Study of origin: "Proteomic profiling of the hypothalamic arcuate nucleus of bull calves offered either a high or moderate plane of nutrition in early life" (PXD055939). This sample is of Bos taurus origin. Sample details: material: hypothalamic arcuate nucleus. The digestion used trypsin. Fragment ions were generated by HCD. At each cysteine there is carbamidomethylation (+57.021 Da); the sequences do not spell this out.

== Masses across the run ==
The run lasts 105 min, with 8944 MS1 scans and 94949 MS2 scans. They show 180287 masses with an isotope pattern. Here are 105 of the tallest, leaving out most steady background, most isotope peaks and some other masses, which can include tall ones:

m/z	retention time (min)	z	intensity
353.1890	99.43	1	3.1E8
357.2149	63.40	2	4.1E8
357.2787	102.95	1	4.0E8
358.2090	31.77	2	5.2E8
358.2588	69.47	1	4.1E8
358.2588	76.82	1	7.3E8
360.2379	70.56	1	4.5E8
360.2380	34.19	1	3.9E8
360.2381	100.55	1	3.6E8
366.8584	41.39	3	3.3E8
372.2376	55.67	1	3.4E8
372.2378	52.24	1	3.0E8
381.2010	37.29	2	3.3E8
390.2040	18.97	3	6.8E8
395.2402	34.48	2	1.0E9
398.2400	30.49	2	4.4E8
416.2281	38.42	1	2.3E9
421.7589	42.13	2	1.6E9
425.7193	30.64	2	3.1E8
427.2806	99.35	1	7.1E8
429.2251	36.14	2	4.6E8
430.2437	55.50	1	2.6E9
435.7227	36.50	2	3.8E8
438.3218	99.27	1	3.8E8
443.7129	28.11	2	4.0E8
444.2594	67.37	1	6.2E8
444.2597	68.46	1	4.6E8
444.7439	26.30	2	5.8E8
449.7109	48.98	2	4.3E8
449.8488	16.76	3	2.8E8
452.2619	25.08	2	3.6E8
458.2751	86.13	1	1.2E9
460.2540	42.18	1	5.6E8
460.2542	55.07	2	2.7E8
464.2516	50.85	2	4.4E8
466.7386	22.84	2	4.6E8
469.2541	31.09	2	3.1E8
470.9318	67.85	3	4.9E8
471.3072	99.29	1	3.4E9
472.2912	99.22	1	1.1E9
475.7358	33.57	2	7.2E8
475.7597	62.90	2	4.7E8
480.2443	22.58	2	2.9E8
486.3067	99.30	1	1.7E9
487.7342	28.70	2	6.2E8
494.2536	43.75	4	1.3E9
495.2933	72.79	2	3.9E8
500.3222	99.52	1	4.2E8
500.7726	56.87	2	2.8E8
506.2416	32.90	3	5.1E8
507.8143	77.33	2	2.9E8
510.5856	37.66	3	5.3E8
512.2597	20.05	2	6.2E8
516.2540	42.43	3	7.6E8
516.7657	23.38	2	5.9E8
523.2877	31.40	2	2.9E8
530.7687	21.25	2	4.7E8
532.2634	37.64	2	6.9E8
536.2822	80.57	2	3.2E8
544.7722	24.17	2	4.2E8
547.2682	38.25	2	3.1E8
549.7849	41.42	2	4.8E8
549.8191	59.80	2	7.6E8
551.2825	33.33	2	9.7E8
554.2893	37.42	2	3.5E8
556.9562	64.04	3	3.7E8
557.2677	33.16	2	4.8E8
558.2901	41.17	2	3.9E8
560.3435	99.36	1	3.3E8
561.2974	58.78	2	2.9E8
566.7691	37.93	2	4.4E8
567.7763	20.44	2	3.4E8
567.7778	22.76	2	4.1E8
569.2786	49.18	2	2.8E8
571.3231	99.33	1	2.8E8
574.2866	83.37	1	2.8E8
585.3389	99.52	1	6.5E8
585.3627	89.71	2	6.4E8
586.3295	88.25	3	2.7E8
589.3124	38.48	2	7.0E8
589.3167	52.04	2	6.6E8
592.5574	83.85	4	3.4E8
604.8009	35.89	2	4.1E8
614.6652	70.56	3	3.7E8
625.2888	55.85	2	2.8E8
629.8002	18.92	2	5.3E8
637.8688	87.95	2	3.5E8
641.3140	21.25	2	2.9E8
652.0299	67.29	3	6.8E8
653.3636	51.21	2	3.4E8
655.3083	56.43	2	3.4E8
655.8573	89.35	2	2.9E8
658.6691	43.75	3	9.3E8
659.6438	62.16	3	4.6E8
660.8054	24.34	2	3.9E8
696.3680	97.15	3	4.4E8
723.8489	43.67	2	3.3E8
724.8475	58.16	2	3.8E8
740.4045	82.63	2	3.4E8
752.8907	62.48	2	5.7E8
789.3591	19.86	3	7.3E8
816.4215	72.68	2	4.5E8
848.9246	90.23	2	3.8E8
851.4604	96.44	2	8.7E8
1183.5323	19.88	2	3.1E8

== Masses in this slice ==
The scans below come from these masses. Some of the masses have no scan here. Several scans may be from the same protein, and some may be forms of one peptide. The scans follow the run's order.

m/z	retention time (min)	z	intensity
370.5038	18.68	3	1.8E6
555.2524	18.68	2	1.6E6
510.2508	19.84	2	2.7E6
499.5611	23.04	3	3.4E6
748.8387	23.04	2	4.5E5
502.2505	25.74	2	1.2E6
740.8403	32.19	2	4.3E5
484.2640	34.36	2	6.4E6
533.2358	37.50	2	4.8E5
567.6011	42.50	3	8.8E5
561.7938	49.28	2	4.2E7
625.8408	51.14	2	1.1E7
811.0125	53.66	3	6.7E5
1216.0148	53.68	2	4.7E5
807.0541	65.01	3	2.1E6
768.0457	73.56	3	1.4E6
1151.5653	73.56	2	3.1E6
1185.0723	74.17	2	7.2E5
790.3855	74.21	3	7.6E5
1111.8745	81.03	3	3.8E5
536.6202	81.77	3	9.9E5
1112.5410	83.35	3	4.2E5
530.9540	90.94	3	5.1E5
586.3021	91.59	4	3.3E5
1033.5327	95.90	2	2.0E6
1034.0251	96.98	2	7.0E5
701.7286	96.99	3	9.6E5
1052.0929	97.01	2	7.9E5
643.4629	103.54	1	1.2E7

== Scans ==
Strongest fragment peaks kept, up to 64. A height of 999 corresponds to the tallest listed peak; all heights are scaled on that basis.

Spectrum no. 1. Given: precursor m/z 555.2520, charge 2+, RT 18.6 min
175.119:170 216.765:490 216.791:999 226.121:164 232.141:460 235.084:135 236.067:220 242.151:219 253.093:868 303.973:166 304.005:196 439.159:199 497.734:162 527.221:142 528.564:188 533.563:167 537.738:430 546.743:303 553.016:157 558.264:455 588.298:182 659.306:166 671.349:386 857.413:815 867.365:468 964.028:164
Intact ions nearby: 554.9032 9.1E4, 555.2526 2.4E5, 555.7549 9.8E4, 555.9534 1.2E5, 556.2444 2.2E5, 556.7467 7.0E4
Peaks accounted for:
y1+ +R	175.12
y2+ +G	232.14
y5+ +PND	558.26
y6+ +L	671.35
y8+ +GE	857.41
b2+ +DH	253.09
b4+ +GE	439.16
b2-H2O+	235.08
precursor-NH3++	546.74
Match: DHGELPNDGR
Assignment confidence: 99%
Protein: Neuronal cell adhesion molecule (NRCAM, A0A3Q1M3L7)

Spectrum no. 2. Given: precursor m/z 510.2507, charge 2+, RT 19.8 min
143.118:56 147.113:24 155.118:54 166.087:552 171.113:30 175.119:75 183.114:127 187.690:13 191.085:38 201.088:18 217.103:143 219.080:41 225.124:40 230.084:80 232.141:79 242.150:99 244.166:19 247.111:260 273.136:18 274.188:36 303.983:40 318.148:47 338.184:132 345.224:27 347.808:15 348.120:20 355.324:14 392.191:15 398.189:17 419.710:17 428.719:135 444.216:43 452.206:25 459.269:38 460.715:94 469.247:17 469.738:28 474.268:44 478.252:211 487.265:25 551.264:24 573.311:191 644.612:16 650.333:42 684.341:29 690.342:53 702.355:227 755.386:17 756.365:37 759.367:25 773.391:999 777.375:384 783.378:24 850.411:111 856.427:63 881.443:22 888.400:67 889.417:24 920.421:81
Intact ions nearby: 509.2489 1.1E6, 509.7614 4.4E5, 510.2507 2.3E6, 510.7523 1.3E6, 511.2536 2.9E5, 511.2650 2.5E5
Peaks accounted for:
y1+ +R	175.12
y2+ +G	232.14
y3+ +L	345.22
y4+ +N	459.27
y5+ +N	573.31
y6+ +E	702.36
y7+ +A	773.39
y8+ +M(ox)	920.42
y8++	460.72
b2+ +VM(ox)	247.11
b3+ +A	318.15
y6-H2O+	684.34
y7-H2O+	755.39
y7-NH3+	756.37
y8-CH4SO+	856.43
y8-CH4SO++	428.72
y8-NH3++	452.21
b2-CH4SO+	183.11
precursor-CH4SO++	478.25
int(LG-CO)	143.12
int(LG)	171.11
int(M(ox)A-CO)	191.09
int(AE)	201.09
int(M(ox)A)	219.08
int(M(ox)AE)	348.12
Match: VM(ox)AENNLGR
Assignment confidence: 99%
Protein: Neuronal cell adhesion molecule (NRCAM, A0A3Q1M3L7)

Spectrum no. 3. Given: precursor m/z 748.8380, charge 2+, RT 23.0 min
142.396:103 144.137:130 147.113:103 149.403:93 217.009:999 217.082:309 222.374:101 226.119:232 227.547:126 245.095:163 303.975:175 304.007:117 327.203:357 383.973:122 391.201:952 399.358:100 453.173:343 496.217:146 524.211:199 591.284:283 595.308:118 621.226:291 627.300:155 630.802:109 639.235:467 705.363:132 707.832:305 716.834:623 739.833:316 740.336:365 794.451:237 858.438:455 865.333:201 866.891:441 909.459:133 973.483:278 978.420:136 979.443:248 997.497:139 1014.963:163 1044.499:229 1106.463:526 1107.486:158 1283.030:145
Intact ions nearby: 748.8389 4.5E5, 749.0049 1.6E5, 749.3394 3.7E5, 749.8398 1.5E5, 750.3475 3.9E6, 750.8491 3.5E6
Peaks accounted for:
y1+ +K	147.11
y3+ +PM(ox)	391.20
y7+	858.44
y9+ +AD	1044.50
y10++ +H	591.28
b4+	453.17
b5+ +A	524.21
b6+ +D	639.24
b8+ +PE	865.33
b9+ +I	978.42
b10+ +Q	1106.46
y3-CH4SO+	327.20
b6-H2O+	621.23
a2+	217.08
a5+	496.22
precursor-CH4SO++	716.83
precursor-H2O++	739.83
int(QP)	226.12
int(PM(ox))	245.10
precursor-H2O++ M+1	740.34
Match: EDAHADPEIQPM(ox)K
Assignment confidence: 99%
Protein: Neuronal cell adhesion molecule (NRCAM, A0A3Q1M3L7)

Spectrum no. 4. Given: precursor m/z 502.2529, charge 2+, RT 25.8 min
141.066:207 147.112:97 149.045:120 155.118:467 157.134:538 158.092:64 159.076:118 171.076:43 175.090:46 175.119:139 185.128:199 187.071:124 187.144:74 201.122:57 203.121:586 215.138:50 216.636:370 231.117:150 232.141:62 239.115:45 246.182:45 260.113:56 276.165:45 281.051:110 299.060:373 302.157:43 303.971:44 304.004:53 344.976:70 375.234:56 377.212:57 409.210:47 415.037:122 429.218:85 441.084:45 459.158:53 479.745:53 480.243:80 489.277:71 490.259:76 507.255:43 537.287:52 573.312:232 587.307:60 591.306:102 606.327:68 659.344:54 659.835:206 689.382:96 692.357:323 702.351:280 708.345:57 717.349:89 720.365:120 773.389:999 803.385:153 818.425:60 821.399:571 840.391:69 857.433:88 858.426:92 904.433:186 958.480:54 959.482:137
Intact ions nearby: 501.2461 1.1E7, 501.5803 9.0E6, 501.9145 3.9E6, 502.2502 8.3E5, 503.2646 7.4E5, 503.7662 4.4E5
Compared with scan 2, the neutral mass is about 16.00 Da lighter. Recurring here: scan 2's y1+, y2+, y5+, y6+ and y7+. Shifted by that mass: that scan's b2+ to 231.12, b3+ to 302.16, y8+ to 904.43.
Peaks accounted for:
y1+ +R	175.12
y2+ +G	232.14
y5+ +NNL	573.31
y6+ +E	702.35
y7+ +A	773.39
y8+ +M	904.43
b2+ +VM	231.12
b3+ +A	302.16
y1-NH3+	158.09
a2+	203.12
Match: VMAENNLGR
Assignment confidence: 99%
Protein: Neuronal cell adhesion molecule (NRCAM, A0A3Q1M3L7)

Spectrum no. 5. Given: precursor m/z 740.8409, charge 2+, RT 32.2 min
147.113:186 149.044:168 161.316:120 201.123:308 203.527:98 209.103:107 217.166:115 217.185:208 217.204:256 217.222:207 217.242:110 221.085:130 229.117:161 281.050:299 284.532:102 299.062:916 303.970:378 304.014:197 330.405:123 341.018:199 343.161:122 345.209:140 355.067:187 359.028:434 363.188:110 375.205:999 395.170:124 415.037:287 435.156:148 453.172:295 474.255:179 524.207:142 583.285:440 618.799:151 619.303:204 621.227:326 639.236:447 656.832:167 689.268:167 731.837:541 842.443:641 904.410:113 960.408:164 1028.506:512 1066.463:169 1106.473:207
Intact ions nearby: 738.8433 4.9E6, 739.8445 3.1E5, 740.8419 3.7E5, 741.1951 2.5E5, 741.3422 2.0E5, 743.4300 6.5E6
Against scan 3, this peptide measures about 15.99 Da lighter. Shared peaks include that scan's b4+, b5+, b6+, b10+ and y1+. Moved by the same mass, divided by the ion's charge: scan 3's y3+ to 375.21, y7+ to 842.44, y9+ to 1028.51, y10++ to 583.29.
Peaks accounted for:
y1+ +K	147.11
y3+ +PM	375.21
y7+	842.44
y9+ +AD	1028.51
y10++ +H	583.29
y11++ +A	618.80
b4+	453.17
b5+ +A	524.21
b6+ +D	639.24
b10+	1106.47
b6-H2O+	621.23
b9-H2O+	960.41
precursor-H2O++	731.84
int(AH)	209.10
int(DAHA)	395.17
y11++ M+1	619.30
Match: EDAHADPEIQPMK
Assignment confidence: 99%
Protein: Neuronal cell adhesion molecule (NRCAM, A0A3Q1M3L7)

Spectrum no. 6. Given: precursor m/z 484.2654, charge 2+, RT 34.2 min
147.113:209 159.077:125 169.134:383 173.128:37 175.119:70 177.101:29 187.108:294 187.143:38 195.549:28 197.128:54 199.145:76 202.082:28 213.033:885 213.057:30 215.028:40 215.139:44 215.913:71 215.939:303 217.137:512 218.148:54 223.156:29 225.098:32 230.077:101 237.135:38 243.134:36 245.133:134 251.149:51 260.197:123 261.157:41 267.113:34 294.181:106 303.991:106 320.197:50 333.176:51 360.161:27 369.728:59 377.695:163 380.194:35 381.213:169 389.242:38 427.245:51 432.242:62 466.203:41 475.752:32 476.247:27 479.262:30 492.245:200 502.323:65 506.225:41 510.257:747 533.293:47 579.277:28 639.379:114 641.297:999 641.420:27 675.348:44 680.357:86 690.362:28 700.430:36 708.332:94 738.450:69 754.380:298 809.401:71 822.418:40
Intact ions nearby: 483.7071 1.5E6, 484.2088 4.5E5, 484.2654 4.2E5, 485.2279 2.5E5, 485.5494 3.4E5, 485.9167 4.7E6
Peaks accounted for:
y1+ +K	147.11
y2+ +I	260.20
y3+ +E	389.24
y4+ +L	502.32
y5+ +H	639.38
y5++	320.20
y6+ +V	738.45
y6++	369.73
y7++ +D	427.25
b2+ +ND	230.08
b4+ +VH	466.20
b6+ +LE	708.33
a2+	202.08
precursor-NH3++	475.75
Match: NDVHLEIK
Assignment confidence: 90%
Protein: Neuronal cell adhesion molecule (NRCAM, A0A3Q1M3L7)
Probable co-eluting peptide: SAEFTVDAK (2+), giving b2+ 159.08, y2+ 218.15, y3+ 333.18, y4+ 432.24, y5+ 533.29, y6+ 680.36, y7+ 809.40

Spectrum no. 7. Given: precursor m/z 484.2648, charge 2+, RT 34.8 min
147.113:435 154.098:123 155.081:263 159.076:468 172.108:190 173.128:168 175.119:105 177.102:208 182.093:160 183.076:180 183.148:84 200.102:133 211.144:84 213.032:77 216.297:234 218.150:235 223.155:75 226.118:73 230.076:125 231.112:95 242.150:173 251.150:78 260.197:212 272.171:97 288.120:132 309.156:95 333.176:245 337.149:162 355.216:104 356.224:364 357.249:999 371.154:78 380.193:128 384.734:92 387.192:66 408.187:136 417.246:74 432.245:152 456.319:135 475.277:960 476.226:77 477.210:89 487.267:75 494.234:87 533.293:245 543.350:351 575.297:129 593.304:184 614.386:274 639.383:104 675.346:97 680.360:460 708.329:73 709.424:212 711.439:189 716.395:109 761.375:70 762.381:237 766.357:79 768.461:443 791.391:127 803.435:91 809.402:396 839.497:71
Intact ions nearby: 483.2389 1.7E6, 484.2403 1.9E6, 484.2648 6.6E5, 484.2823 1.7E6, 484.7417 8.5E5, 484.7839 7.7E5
Same precursor as scan 6. Recurring here: scan 6's b2+, b6+, y1+, y2+ and y5+.
Peaks accounted for:
y1+ +K	147.11
y2+ +I	260.20
y5+ +HLE	639.38
b2+ +ND	230.08
b6+	708.33
Match: NDVHLEIK
Assignment confidence: 90%
Protein: Neuronal cell adhesion molecule (NRCAM, A0A3Q1M3L7)
Probable co-eluting peptide: SAEFTVDAK (2+), giving b2+ 159.08, y2+ 218.15, b3+ 288.12, y3+ 333.18, y4+ 432.25, y5+ 533.29, y6+ 680.36, y7+ 809.40

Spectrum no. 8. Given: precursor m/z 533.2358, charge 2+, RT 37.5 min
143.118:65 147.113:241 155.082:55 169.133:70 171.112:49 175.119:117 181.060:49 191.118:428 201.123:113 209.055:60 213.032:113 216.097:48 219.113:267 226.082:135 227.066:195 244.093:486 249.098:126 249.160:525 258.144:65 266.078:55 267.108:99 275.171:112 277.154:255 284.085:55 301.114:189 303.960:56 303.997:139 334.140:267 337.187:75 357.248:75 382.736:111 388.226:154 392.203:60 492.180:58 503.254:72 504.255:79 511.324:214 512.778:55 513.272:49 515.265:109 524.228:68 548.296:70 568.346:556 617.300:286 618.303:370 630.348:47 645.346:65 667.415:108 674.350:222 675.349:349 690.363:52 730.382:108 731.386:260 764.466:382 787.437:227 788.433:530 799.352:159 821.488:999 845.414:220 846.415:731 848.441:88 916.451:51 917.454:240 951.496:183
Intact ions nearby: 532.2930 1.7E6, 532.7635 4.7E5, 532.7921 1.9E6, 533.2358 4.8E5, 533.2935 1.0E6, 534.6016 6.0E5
Peaks accounted for:
y1+ +K	147.11
y7+	799.35
b2+ +EH	267.11
b2-H2O+	249.10
b5-H2O+	492.18
precursor-H2O++	524.23
Match: EHGADFFDK
Assignment confidence: 75%
Protein: BRISC complex subunit Abraxas 2 (ABRAXAS2, A6QLR3), if the peptide is right
Probable co-eluting peptide: FADLNDAAAR (2+), giving y1+ 175.12, b2+ 219.11, b3+ 334.14, y5+ 503.25, y6+ 617.30, y7+ 730.38, y8+ 845.41, y9+ 916.45

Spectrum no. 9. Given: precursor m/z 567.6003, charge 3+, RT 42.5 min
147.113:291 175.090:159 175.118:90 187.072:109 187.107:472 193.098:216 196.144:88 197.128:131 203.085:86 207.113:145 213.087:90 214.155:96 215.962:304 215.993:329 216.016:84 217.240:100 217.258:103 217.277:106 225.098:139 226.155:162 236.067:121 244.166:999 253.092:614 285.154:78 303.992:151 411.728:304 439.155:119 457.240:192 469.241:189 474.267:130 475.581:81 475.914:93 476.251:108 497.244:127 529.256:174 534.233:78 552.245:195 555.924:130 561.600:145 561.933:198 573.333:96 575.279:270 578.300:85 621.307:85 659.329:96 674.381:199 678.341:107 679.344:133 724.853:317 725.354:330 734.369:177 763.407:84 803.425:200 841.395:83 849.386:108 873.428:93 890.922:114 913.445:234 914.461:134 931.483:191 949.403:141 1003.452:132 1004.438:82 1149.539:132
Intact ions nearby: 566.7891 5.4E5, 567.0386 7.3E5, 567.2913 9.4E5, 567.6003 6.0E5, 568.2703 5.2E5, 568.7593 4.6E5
Against scan 1, the neutral mass is about 591.29 Da heavier. Shared peaks include scan 1's b2+ and b4+. Shifted by that mass: that scan's y5+ to 1149.54 (y10+ here).
Peaks accounted for:
y1+ +K	147.11
y7++	411.73
y8++ +D	469.24
y10+ +PN(deam)	1149.54
y10++	575.28
y13++ +GEL	724.85
y14+++ +H	529.26
b2+ +DH	253.09
b4+ +GE	439.16
b5+ +L	552.25
b5-H2O+	534.23
a2+	225.10
precursor-H2O+++	561.60
precursor-H2O+++ M+1	561.93
y13++ M+1	725.35
Match: DHGELPN(deam)DGRFTVDK
Assignment confidence: 80%
Protein: Neuronal cell adhesion molecule (NRCAM, A0A3Q1M3L7), if the peptide is right

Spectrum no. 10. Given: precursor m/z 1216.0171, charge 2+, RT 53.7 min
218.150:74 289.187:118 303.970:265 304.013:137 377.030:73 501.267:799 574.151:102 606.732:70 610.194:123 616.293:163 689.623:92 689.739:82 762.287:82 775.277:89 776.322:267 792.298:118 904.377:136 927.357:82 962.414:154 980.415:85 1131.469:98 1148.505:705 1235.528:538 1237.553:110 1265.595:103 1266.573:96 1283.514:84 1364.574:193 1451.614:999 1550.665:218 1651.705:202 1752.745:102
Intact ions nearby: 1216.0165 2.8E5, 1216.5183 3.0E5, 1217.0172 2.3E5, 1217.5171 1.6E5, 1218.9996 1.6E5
Peaks accounted for:
y2+ +AK	218.15
y3+ +A	289.19
y5+ +PD	501.27
y6+ +D	616.29
y7+ +C	776.32
y8+ +Q	904.38
y10+ +PF	1148.51
y11+ +S	1235.53
y12+ +E	1364.57
y13+ +S	1451.61
y14+ +V	1550.67
y15+ +T	1651.71
y16+ +T	1752.75
b9+	980.42
b12+ +SES	1283.51
y10-NH3+	1131.47
b7-H2O+	762.29
b9-H2O+	962.41
Match: GISCM(ox)NTTVSESPFQCDPDAAK
Assignment confidence: 99%
Protein: Inorganic pyrophosphatase (PPA1, P37980)

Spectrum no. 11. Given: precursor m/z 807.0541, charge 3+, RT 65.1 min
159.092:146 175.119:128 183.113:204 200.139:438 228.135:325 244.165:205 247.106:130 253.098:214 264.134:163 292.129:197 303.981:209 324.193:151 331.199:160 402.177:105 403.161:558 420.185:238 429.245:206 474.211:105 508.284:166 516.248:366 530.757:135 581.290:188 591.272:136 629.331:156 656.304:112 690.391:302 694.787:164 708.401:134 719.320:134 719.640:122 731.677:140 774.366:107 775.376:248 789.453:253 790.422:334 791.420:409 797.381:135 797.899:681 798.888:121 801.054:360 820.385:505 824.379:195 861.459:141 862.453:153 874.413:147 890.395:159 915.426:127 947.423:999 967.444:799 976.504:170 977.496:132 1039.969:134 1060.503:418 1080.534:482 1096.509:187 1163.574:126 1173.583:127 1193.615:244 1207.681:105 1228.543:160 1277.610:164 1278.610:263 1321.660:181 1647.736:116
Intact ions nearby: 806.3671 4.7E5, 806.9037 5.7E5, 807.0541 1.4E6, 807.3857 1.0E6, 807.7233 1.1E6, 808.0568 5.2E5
Peaks accounted for:
y2+ +PK	244.17
y3+ +S	331.20
y5+ +SY	581.29
y7+ +GH	775.38
y8+ +D	890.40
y9+ +G	947.42
y9++	474.21
y10+ +L	1060.50
y10++	530.76
y11+ +L	1173.58
y15+	1647.74
y15++	824.38
y19++	1039.97
y20++ +L	1096.51
b2+ +QV	228.14
b3-NH3+	324.19
b5-H2O+	508.28
b6-NH3+	656.30
b7-CH4SO+	708.40
b11-H2O+	1228.54
a2+	200.14
precursor-H2O+++	801.05
Match: QVLGQM(ox)VTDEELLGDGHSYSPK
Assignment confidence: 75%

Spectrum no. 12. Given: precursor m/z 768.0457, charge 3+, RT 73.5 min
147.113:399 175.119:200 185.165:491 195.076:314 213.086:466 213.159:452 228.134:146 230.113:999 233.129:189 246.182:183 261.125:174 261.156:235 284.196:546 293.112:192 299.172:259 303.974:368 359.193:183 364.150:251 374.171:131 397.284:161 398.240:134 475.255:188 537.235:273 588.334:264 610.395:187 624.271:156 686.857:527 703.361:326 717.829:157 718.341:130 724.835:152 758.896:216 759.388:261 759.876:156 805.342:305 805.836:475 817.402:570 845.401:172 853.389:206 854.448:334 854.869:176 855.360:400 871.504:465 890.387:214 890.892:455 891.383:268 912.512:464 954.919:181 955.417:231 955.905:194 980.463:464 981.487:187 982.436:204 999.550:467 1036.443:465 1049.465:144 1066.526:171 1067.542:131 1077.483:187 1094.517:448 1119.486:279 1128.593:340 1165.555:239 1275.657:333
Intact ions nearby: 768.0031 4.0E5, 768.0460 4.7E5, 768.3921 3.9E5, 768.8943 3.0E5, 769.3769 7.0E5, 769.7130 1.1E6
Peaks accounted for:
y1+ +K	147.11
y2+ +V	246.18
y4+ +ND	475.26
y5+ +I	588.33
y6+ +D	703.36
y7+ +N	817.40
y8+ +Y	980.46
y9+ +N	1094.52
y10+ +A	1165.56
y13++ +PDA	724.84
b2+ +VI	213.16
b3+ +A	284.20
b4+ +I	397.28
b6+ +NV	610.40
b8+ +ED	854.45
b10+ +PD	1066.53
y9-NH3+	1077.48
a2+	185.17
int(AIN)	299.17
int(AINV)	398.24
Match: VIAINVEDPDAANYNDINDVK
Assignment confidence: 99%
Protein: Inorganic pyrophosphatase (PPA1, P37980)

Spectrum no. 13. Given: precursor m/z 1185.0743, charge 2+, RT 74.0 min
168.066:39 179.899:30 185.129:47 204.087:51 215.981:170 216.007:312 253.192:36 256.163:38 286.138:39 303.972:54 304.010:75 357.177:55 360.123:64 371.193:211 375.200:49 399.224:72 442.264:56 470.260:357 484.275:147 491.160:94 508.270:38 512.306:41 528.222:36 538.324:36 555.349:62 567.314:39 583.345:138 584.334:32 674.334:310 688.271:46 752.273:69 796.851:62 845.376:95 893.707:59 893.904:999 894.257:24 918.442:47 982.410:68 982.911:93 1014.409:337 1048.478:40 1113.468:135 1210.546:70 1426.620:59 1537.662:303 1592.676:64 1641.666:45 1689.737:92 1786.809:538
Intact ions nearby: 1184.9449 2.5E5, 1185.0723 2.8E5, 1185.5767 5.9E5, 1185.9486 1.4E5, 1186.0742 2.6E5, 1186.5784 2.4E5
Peaks accounted for:
y6+	674.33
y14++	796.85
y15+ +P	1689.74
y15++	845.38
y16+ +P	1786.81
y16++	893.90
b2+ +AI	185.13
b4+ +VD	399.22
b5+ +A	470.26
b6+ +L	583.35
a5+	442.26
a6+	555.35
int(VDA)	286.14
Match: AIVDALPPPCESACTIPTDVDK
Assignment confidence: 90%
Protein: Inorganic pyrophosphatase (PPA1, P37980)

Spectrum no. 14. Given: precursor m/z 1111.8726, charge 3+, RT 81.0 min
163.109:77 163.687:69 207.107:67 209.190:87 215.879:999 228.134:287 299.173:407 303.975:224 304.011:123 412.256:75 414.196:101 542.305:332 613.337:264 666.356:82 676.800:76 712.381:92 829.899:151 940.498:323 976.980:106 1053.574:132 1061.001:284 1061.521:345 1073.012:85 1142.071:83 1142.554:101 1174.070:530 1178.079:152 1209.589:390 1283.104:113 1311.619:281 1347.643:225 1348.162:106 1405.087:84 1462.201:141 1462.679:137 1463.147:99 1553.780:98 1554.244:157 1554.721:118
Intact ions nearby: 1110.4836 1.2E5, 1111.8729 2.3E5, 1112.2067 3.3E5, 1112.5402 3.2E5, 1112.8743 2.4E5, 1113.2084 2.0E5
Peaks accounted for:
y5+	542.31
y6+ +A	613.34
y9+ +PMV	940.50
y10+ +L	1053.57
y19++	976.98
y21++ +PA	1061.00
y23++ +PE	1174.07
y24++ +A	1209.59
y25++ +F	1283.10
b2+ +VQ	228.13
b3+ +A	299.17
b4+ +L	412.26
b26++	1311.62
y23-CH4SO++	1142.07
int(ALND)	414.20
Match: VQALNDAGFAPEPAAVM(ox)GHSGEDLPMVAPGNVR
Assignment confidence: 90%
Protein: Neuronal cell adhesion molecule (NRCAM, A0A3Q1M3L7)

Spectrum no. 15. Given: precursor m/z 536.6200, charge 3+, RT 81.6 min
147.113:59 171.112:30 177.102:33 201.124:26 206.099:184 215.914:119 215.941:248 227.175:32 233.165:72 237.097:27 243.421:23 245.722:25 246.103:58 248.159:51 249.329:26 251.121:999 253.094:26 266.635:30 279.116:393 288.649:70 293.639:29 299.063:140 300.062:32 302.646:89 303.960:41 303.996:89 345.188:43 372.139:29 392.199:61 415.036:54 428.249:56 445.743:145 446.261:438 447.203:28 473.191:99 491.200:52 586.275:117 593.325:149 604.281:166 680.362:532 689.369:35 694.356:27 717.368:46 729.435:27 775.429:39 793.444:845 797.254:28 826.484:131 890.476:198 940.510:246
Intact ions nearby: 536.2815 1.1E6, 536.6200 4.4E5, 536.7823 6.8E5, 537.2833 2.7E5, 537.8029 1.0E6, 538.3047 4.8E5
Peaks accounted for:
y1+ +K	147.11
y7+	890.48
y7++	445.74
b2+ +HD	253.09
b4+ +HT	491.20
b4++	246.10
b5+ +L	604.28
b5++	302.65
b6+ +I	717.37
y4-NH3++	288.65
y6-CH4SO+	729.44
y7-CH4SO+	826.48
b3-H2O+	372.14
b4-H2O+	473.19
b4-H2O++	237.10
b5-H2O+	586.28
b5-H2O++	293.64
a6+	689.37
Match: HDHTLIPTVM(ox)WLK as its M+1 isotope
Assignment confidence: 70%
Protein: Neuronal cell adhesion molecule (NRCAM, A0A3Q1M3L7), if the peptide is right

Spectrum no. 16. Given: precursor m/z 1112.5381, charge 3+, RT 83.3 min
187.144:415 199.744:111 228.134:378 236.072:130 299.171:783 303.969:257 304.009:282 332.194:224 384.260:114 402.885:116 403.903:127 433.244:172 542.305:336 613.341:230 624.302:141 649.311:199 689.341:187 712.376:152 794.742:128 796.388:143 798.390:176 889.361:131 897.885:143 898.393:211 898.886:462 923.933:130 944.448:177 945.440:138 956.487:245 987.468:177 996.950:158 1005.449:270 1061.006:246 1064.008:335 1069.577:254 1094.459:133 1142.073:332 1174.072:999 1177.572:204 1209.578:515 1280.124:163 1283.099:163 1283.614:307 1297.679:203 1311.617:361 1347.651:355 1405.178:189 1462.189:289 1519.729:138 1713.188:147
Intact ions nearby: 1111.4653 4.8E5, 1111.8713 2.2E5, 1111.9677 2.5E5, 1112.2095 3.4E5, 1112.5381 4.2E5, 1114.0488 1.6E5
Peaks accounted for:
y5+	542.31
y6+ +A	613.34
y9+ +PM(ox)V	956.49
y10+ +L	1069.58
y21++	1061.01
y23++ +PE	1174.07
y24++ +A	1209.58
y25++ +F	1283.10
b2+ +VQ	228.13
b3+ +A	299.17
b7+	712.38
b26++	1311.62
b6-NH3+	624.30
Match: VQALNDAGFAPEPAAVMGHSGEDLPM(ox)VAPGNVR as its M+2 isotope
Assignment confidence: 75%
Lower-ranked matches: VQALNDAGFAPEPAAVMGHSGEDLP(ox)MVAPGNVR as its M+2 isotope [10%]
Protein: Neuronal cell adhesion molecule (NRCAM, A0A3Q1M3L7)

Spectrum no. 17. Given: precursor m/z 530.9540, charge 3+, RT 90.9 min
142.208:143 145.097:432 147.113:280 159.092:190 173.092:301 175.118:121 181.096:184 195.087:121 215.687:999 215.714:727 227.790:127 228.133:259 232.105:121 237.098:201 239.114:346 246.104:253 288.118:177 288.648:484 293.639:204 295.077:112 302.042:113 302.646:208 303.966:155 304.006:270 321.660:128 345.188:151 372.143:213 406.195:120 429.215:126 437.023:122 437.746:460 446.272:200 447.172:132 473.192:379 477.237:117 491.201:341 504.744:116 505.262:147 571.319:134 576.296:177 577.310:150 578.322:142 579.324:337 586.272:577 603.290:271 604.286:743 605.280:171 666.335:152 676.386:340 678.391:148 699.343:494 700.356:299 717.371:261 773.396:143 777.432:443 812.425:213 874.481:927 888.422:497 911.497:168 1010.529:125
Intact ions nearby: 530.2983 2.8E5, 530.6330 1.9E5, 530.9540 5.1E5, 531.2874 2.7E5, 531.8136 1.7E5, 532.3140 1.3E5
Peaks accounted for:
y1+ +K	147.11
y3+ +WL	446.27
y4+ +M	577.31
y5+ +V	676.39
y6+ +T	777.43
y7+ +P	874.48
y7++	437.75
b4+	491.20
b4++	246.10
b5+ +L	604.29
b5++	302.65
b6+ +I	717.37
b11++	666.34
b3-H2O+	372.14
b4-H2O+	473.19
b4-H2O++	237.10
b5-H2O+	586.27
b5-H2O++	293.64
int(HT)	239.11
int(PTVM)	429.22
imm W	159.09
Match: HDHTLIPTVMWLK
Assignment confidence: 99%
Protein: Neuronal cell adhesion molecule (NRCAM, A0A3Q1M3L7)

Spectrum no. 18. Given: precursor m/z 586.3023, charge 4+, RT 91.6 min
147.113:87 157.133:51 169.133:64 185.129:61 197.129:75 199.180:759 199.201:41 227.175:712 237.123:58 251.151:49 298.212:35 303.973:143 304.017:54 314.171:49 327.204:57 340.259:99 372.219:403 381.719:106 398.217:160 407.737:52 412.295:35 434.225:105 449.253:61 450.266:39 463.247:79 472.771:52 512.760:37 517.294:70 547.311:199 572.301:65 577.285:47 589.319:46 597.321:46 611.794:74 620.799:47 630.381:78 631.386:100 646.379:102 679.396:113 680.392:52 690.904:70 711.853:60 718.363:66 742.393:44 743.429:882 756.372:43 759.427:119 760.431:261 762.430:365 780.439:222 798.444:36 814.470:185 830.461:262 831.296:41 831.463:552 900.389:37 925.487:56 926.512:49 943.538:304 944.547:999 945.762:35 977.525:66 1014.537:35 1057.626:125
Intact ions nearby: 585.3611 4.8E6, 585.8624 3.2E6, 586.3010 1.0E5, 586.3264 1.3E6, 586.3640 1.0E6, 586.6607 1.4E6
Peaks accounted for:
y1+ +K	147.11
y4+ +EIQ	517.29
y7+ +NIS	831.46
y8+ +L	944.55
y8++	472.77
b14++	756.37
y10-NH3++	572.30
Match: GESLHPVSDLFSELNISEIQK
Assignment confidence: 60%
Protein: BICD cargo adaptor 1 (BICD1, F1ML98), if the peptide is right
Probable co-eluting peptide: IHFPLATYAPVISAEK (3+), giving b2+ 251.15, b3+ 398.22, y4+ 434.23, y5+ 547.31, y6+ 646.38, b6+ 679.40, y7+ 743.43, b7+ 780.44, y8+ 814.47, y9+ 977.53, b9+ 1014.54

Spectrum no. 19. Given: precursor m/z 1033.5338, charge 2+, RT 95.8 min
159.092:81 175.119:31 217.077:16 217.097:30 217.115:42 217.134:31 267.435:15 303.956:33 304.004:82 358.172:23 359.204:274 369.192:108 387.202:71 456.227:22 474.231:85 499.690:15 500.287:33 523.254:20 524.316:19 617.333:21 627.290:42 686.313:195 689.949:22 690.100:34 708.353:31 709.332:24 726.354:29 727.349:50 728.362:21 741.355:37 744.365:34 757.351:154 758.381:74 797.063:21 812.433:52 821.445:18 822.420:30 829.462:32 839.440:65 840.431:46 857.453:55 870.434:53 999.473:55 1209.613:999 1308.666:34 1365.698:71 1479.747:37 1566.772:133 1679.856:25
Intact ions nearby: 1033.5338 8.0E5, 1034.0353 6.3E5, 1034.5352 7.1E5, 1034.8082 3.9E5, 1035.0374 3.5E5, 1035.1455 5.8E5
Peaks accounted for:
y1+ +R	175.12
y3+ +PS	359.20
y4+ +D	474.23
y6+ +PD	686.31
y7+ +A	757.35
y8+ +I	870.43
y9+ +E	999.47
y11+ +PI	1209.61
y12+ +V	1308.67
y13+ +G	1365.70
y14+ +N	1479.75
y15+ +S	1566.77
y16+ +L	1679.86
y16++	840.43
b3+ +ISW	387.20
b4+ +L	500.29
b7+ +SNG	758.38
b8+ +V	857.45
y4-H2O+	456.23
b3-H2O+	369.19
b7-NH3+	741.36
b8-H2O+	839.44
a8+	829.46
int(SNGV)	358.17
imm W	159.09
Match: ISWLSNGVPIEIAPDDPSR
Assignment confidence: 99%
Protein: Neuronal cell adhesion molecule (NRCAM, A0A3Q1M3L7)

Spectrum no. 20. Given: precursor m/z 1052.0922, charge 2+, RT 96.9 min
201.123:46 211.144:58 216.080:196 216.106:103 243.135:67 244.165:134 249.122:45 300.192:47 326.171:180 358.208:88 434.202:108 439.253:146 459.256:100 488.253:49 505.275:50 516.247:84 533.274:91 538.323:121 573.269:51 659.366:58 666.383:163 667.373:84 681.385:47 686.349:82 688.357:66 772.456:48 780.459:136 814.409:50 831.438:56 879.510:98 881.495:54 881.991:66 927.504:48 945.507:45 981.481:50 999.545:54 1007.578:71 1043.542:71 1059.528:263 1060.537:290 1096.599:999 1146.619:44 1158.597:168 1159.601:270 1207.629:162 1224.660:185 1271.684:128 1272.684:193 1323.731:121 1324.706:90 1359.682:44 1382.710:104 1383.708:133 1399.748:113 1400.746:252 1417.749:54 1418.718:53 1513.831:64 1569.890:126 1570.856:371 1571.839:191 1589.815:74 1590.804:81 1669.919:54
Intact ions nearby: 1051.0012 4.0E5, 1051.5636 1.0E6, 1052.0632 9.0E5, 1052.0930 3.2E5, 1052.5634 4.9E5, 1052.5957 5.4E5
Peaks accounted for:
y2+ +PK	244.17
y4+ +QS	459.26
y6+ +TQ	688.36
y9+ +PTI	999.55
y10+ +P	1096.60
y11+ +Q	1224.66
y12+ +V	1323.73
y16++	881.50
b2+ +LE	243.14
b4+ +VP	439.25
b6+ +LD	667.37
b7+ +L	780.46
b8+ +V	879.51
b9+ +Q	1007.58
y11-NH3+	1207.63
int(EVP)	326.17
int(PLDLV)	538.32
int(PLDLVQ)	666.38
y16++ M+1	881.99
Match: LEVPLDLVQPPTITQQSPK
Assignment confidence: 99%
Protein: Neuronal cell adhesion molecule (NRCAM, A0A3Q1M3L7)

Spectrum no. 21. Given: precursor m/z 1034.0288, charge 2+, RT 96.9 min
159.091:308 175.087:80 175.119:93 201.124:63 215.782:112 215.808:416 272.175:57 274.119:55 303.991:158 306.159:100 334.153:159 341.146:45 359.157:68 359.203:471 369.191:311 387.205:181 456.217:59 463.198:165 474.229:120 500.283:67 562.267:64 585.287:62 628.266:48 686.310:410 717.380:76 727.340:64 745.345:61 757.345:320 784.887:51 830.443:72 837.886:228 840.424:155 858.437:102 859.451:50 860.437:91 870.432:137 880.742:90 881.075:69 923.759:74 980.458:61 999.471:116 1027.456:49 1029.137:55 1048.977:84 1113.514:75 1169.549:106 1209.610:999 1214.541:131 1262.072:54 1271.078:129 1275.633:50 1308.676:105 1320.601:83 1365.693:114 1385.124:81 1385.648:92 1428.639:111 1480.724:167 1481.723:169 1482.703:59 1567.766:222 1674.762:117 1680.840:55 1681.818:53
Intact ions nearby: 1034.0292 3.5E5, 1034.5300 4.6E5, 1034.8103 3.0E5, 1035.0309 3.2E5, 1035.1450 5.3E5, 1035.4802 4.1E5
Compared with scan 19, this peptide measures about 0.99 Da heavier. The peaks in common include that scan's y4+, y6+, y7+, y8+, y9+, y11+, y12+ and y13+. Shifted by that mass: scan 19's b8+ to 858.44, y14+ to 1480.72, y15+ to 1567.77, y16+ to 1680.84.
Peaks accounted for:
y1+ +R	175.12
y3+ +PS	359.20
y4+ +D	474.23
y6+ +PD	686.31
y7+ +A	757.35
y8+ +I	870.43
y9+ +E	999.47
y11+ +PI	1209.61
y12+ +V	1308.68
y13+ +G	1365.69
y14+ +N(deam)	1480.72
y15+ +S	1567.77
y16+ +L	1680.84
b2+ +IS	201.12
b3+ +W	387.21
b4+ +L	500.28
b8+	858.44
y4-H2O+	456.22
b3-H2O+	369.19
b8-H2O+	840.42
a8+	830.44
int(SW)	274.12
int(SN(deam)GV)	359.16
imm W	159.09
y14+ M+1	1481.72
Match: ISWLSN(deam)GVPIEIAPDDPSR
Assignment confidence: 99%
Protein: Neuronal cell adhesion molecule (NRCAM, A0A3Q1M3L7)

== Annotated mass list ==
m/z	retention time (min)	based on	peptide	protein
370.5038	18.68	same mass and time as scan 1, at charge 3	DHGELPNDGR	NRCAM
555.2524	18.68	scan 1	DHGELPNDGR	NRCAM
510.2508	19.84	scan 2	VM(ox)AENNLGR	NRCAM
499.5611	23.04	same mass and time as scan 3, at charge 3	EDAHADPEIQPM(ox)K	NRCAM
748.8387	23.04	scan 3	EDAHADPEIQPM(ox)K	NRCAM
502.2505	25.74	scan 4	VMAENNLGR	NRCAM
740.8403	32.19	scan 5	EDAHADPEIQPMK	NRCAM
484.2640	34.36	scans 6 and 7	NDVHLEIK	NRCAM
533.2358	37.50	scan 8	EHGADFFDK (uncertain)	ABRAXAS2, if the peptide is right
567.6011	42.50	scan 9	DHGELPN(deam)DGRFTVDK (uncertain)	NRCAM, if the peptide is right
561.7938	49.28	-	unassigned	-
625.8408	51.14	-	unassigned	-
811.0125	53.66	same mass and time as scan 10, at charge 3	GISCM(ox)NTTVSESPFQCDPDAAK	PPA1
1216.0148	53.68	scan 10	GISCM(ox)NTTVSESPFQCDPDAAK	PPA1
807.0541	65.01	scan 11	QVLGQM(ox)VTDEELLGDGHSYSPK (uncertain)	-
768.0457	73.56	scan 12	VIAINVEDPDAANYNDINDVK	PPA1
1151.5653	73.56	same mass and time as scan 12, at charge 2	VIAINVEDPDAANYNDINDVK	PPA1
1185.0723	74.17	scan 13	AIVDALPPPCESACTIPTDVDK	PPA1
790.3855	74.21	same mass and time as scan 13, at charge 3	AIVDALPPPCESACTIPTDVDK	PPA1
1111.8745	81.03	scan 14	VQALNDAGFAPEPAAVM(ox)GHSGEDLPMVAPGNVR	NRCAM
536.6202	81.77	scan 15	HDHTLIPTVM(ox)WLK as its M+1 isotope (uncertain)	NRCAM, if the peptide is right
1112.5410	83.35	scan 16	VQALNDAGFAPEPAAVMGHSGEDLPM(ox)VAPGNVR as its M+2 isotope (site uncertain)	NRCAM
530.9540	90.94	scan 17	HDHTLIPTVMWLK	NRCAM
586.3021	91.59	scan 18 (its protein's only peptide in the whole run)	GESLHPVSDLFSELNISEIQK (uncertain)	BICD1, if the peptide is right (rests on one peptide)
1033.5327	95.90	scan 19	ISWLSNGVPIEIAPDDPSR	NRCAM
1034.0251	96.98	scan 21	ISWLSN(deam)GVPIEIAPDDPSR	NRCAM
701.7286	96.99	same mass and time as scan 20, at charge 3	LEVPLDLVQPPTITQQSPK	NRCAM
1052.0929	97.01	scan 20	LEVPLDLVQPPTITQQSPK	NRCAM
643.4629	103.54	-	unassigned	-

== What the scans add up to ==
- Scans 1, 2, 3, 4, 5, 6, 7, 14, 16, 17, 19, 20 and 21: 8 peptides of Neuronal cell adhesion molecule (NRCAM, A0A3Q1M3L7). These scans cover residues 30-48, 386-404, 530-537, 565-587, 705-713, 805-837 and 1095-1107 of its 1195 residues. Scans 9 and 15 may belong here too.
- Scans 10, 12 and 13: 3 peptides of Inorganic pyrophosphatase (PPA1, P37980). These scans cover residues 156-176 and 239-282 of its 289 residues.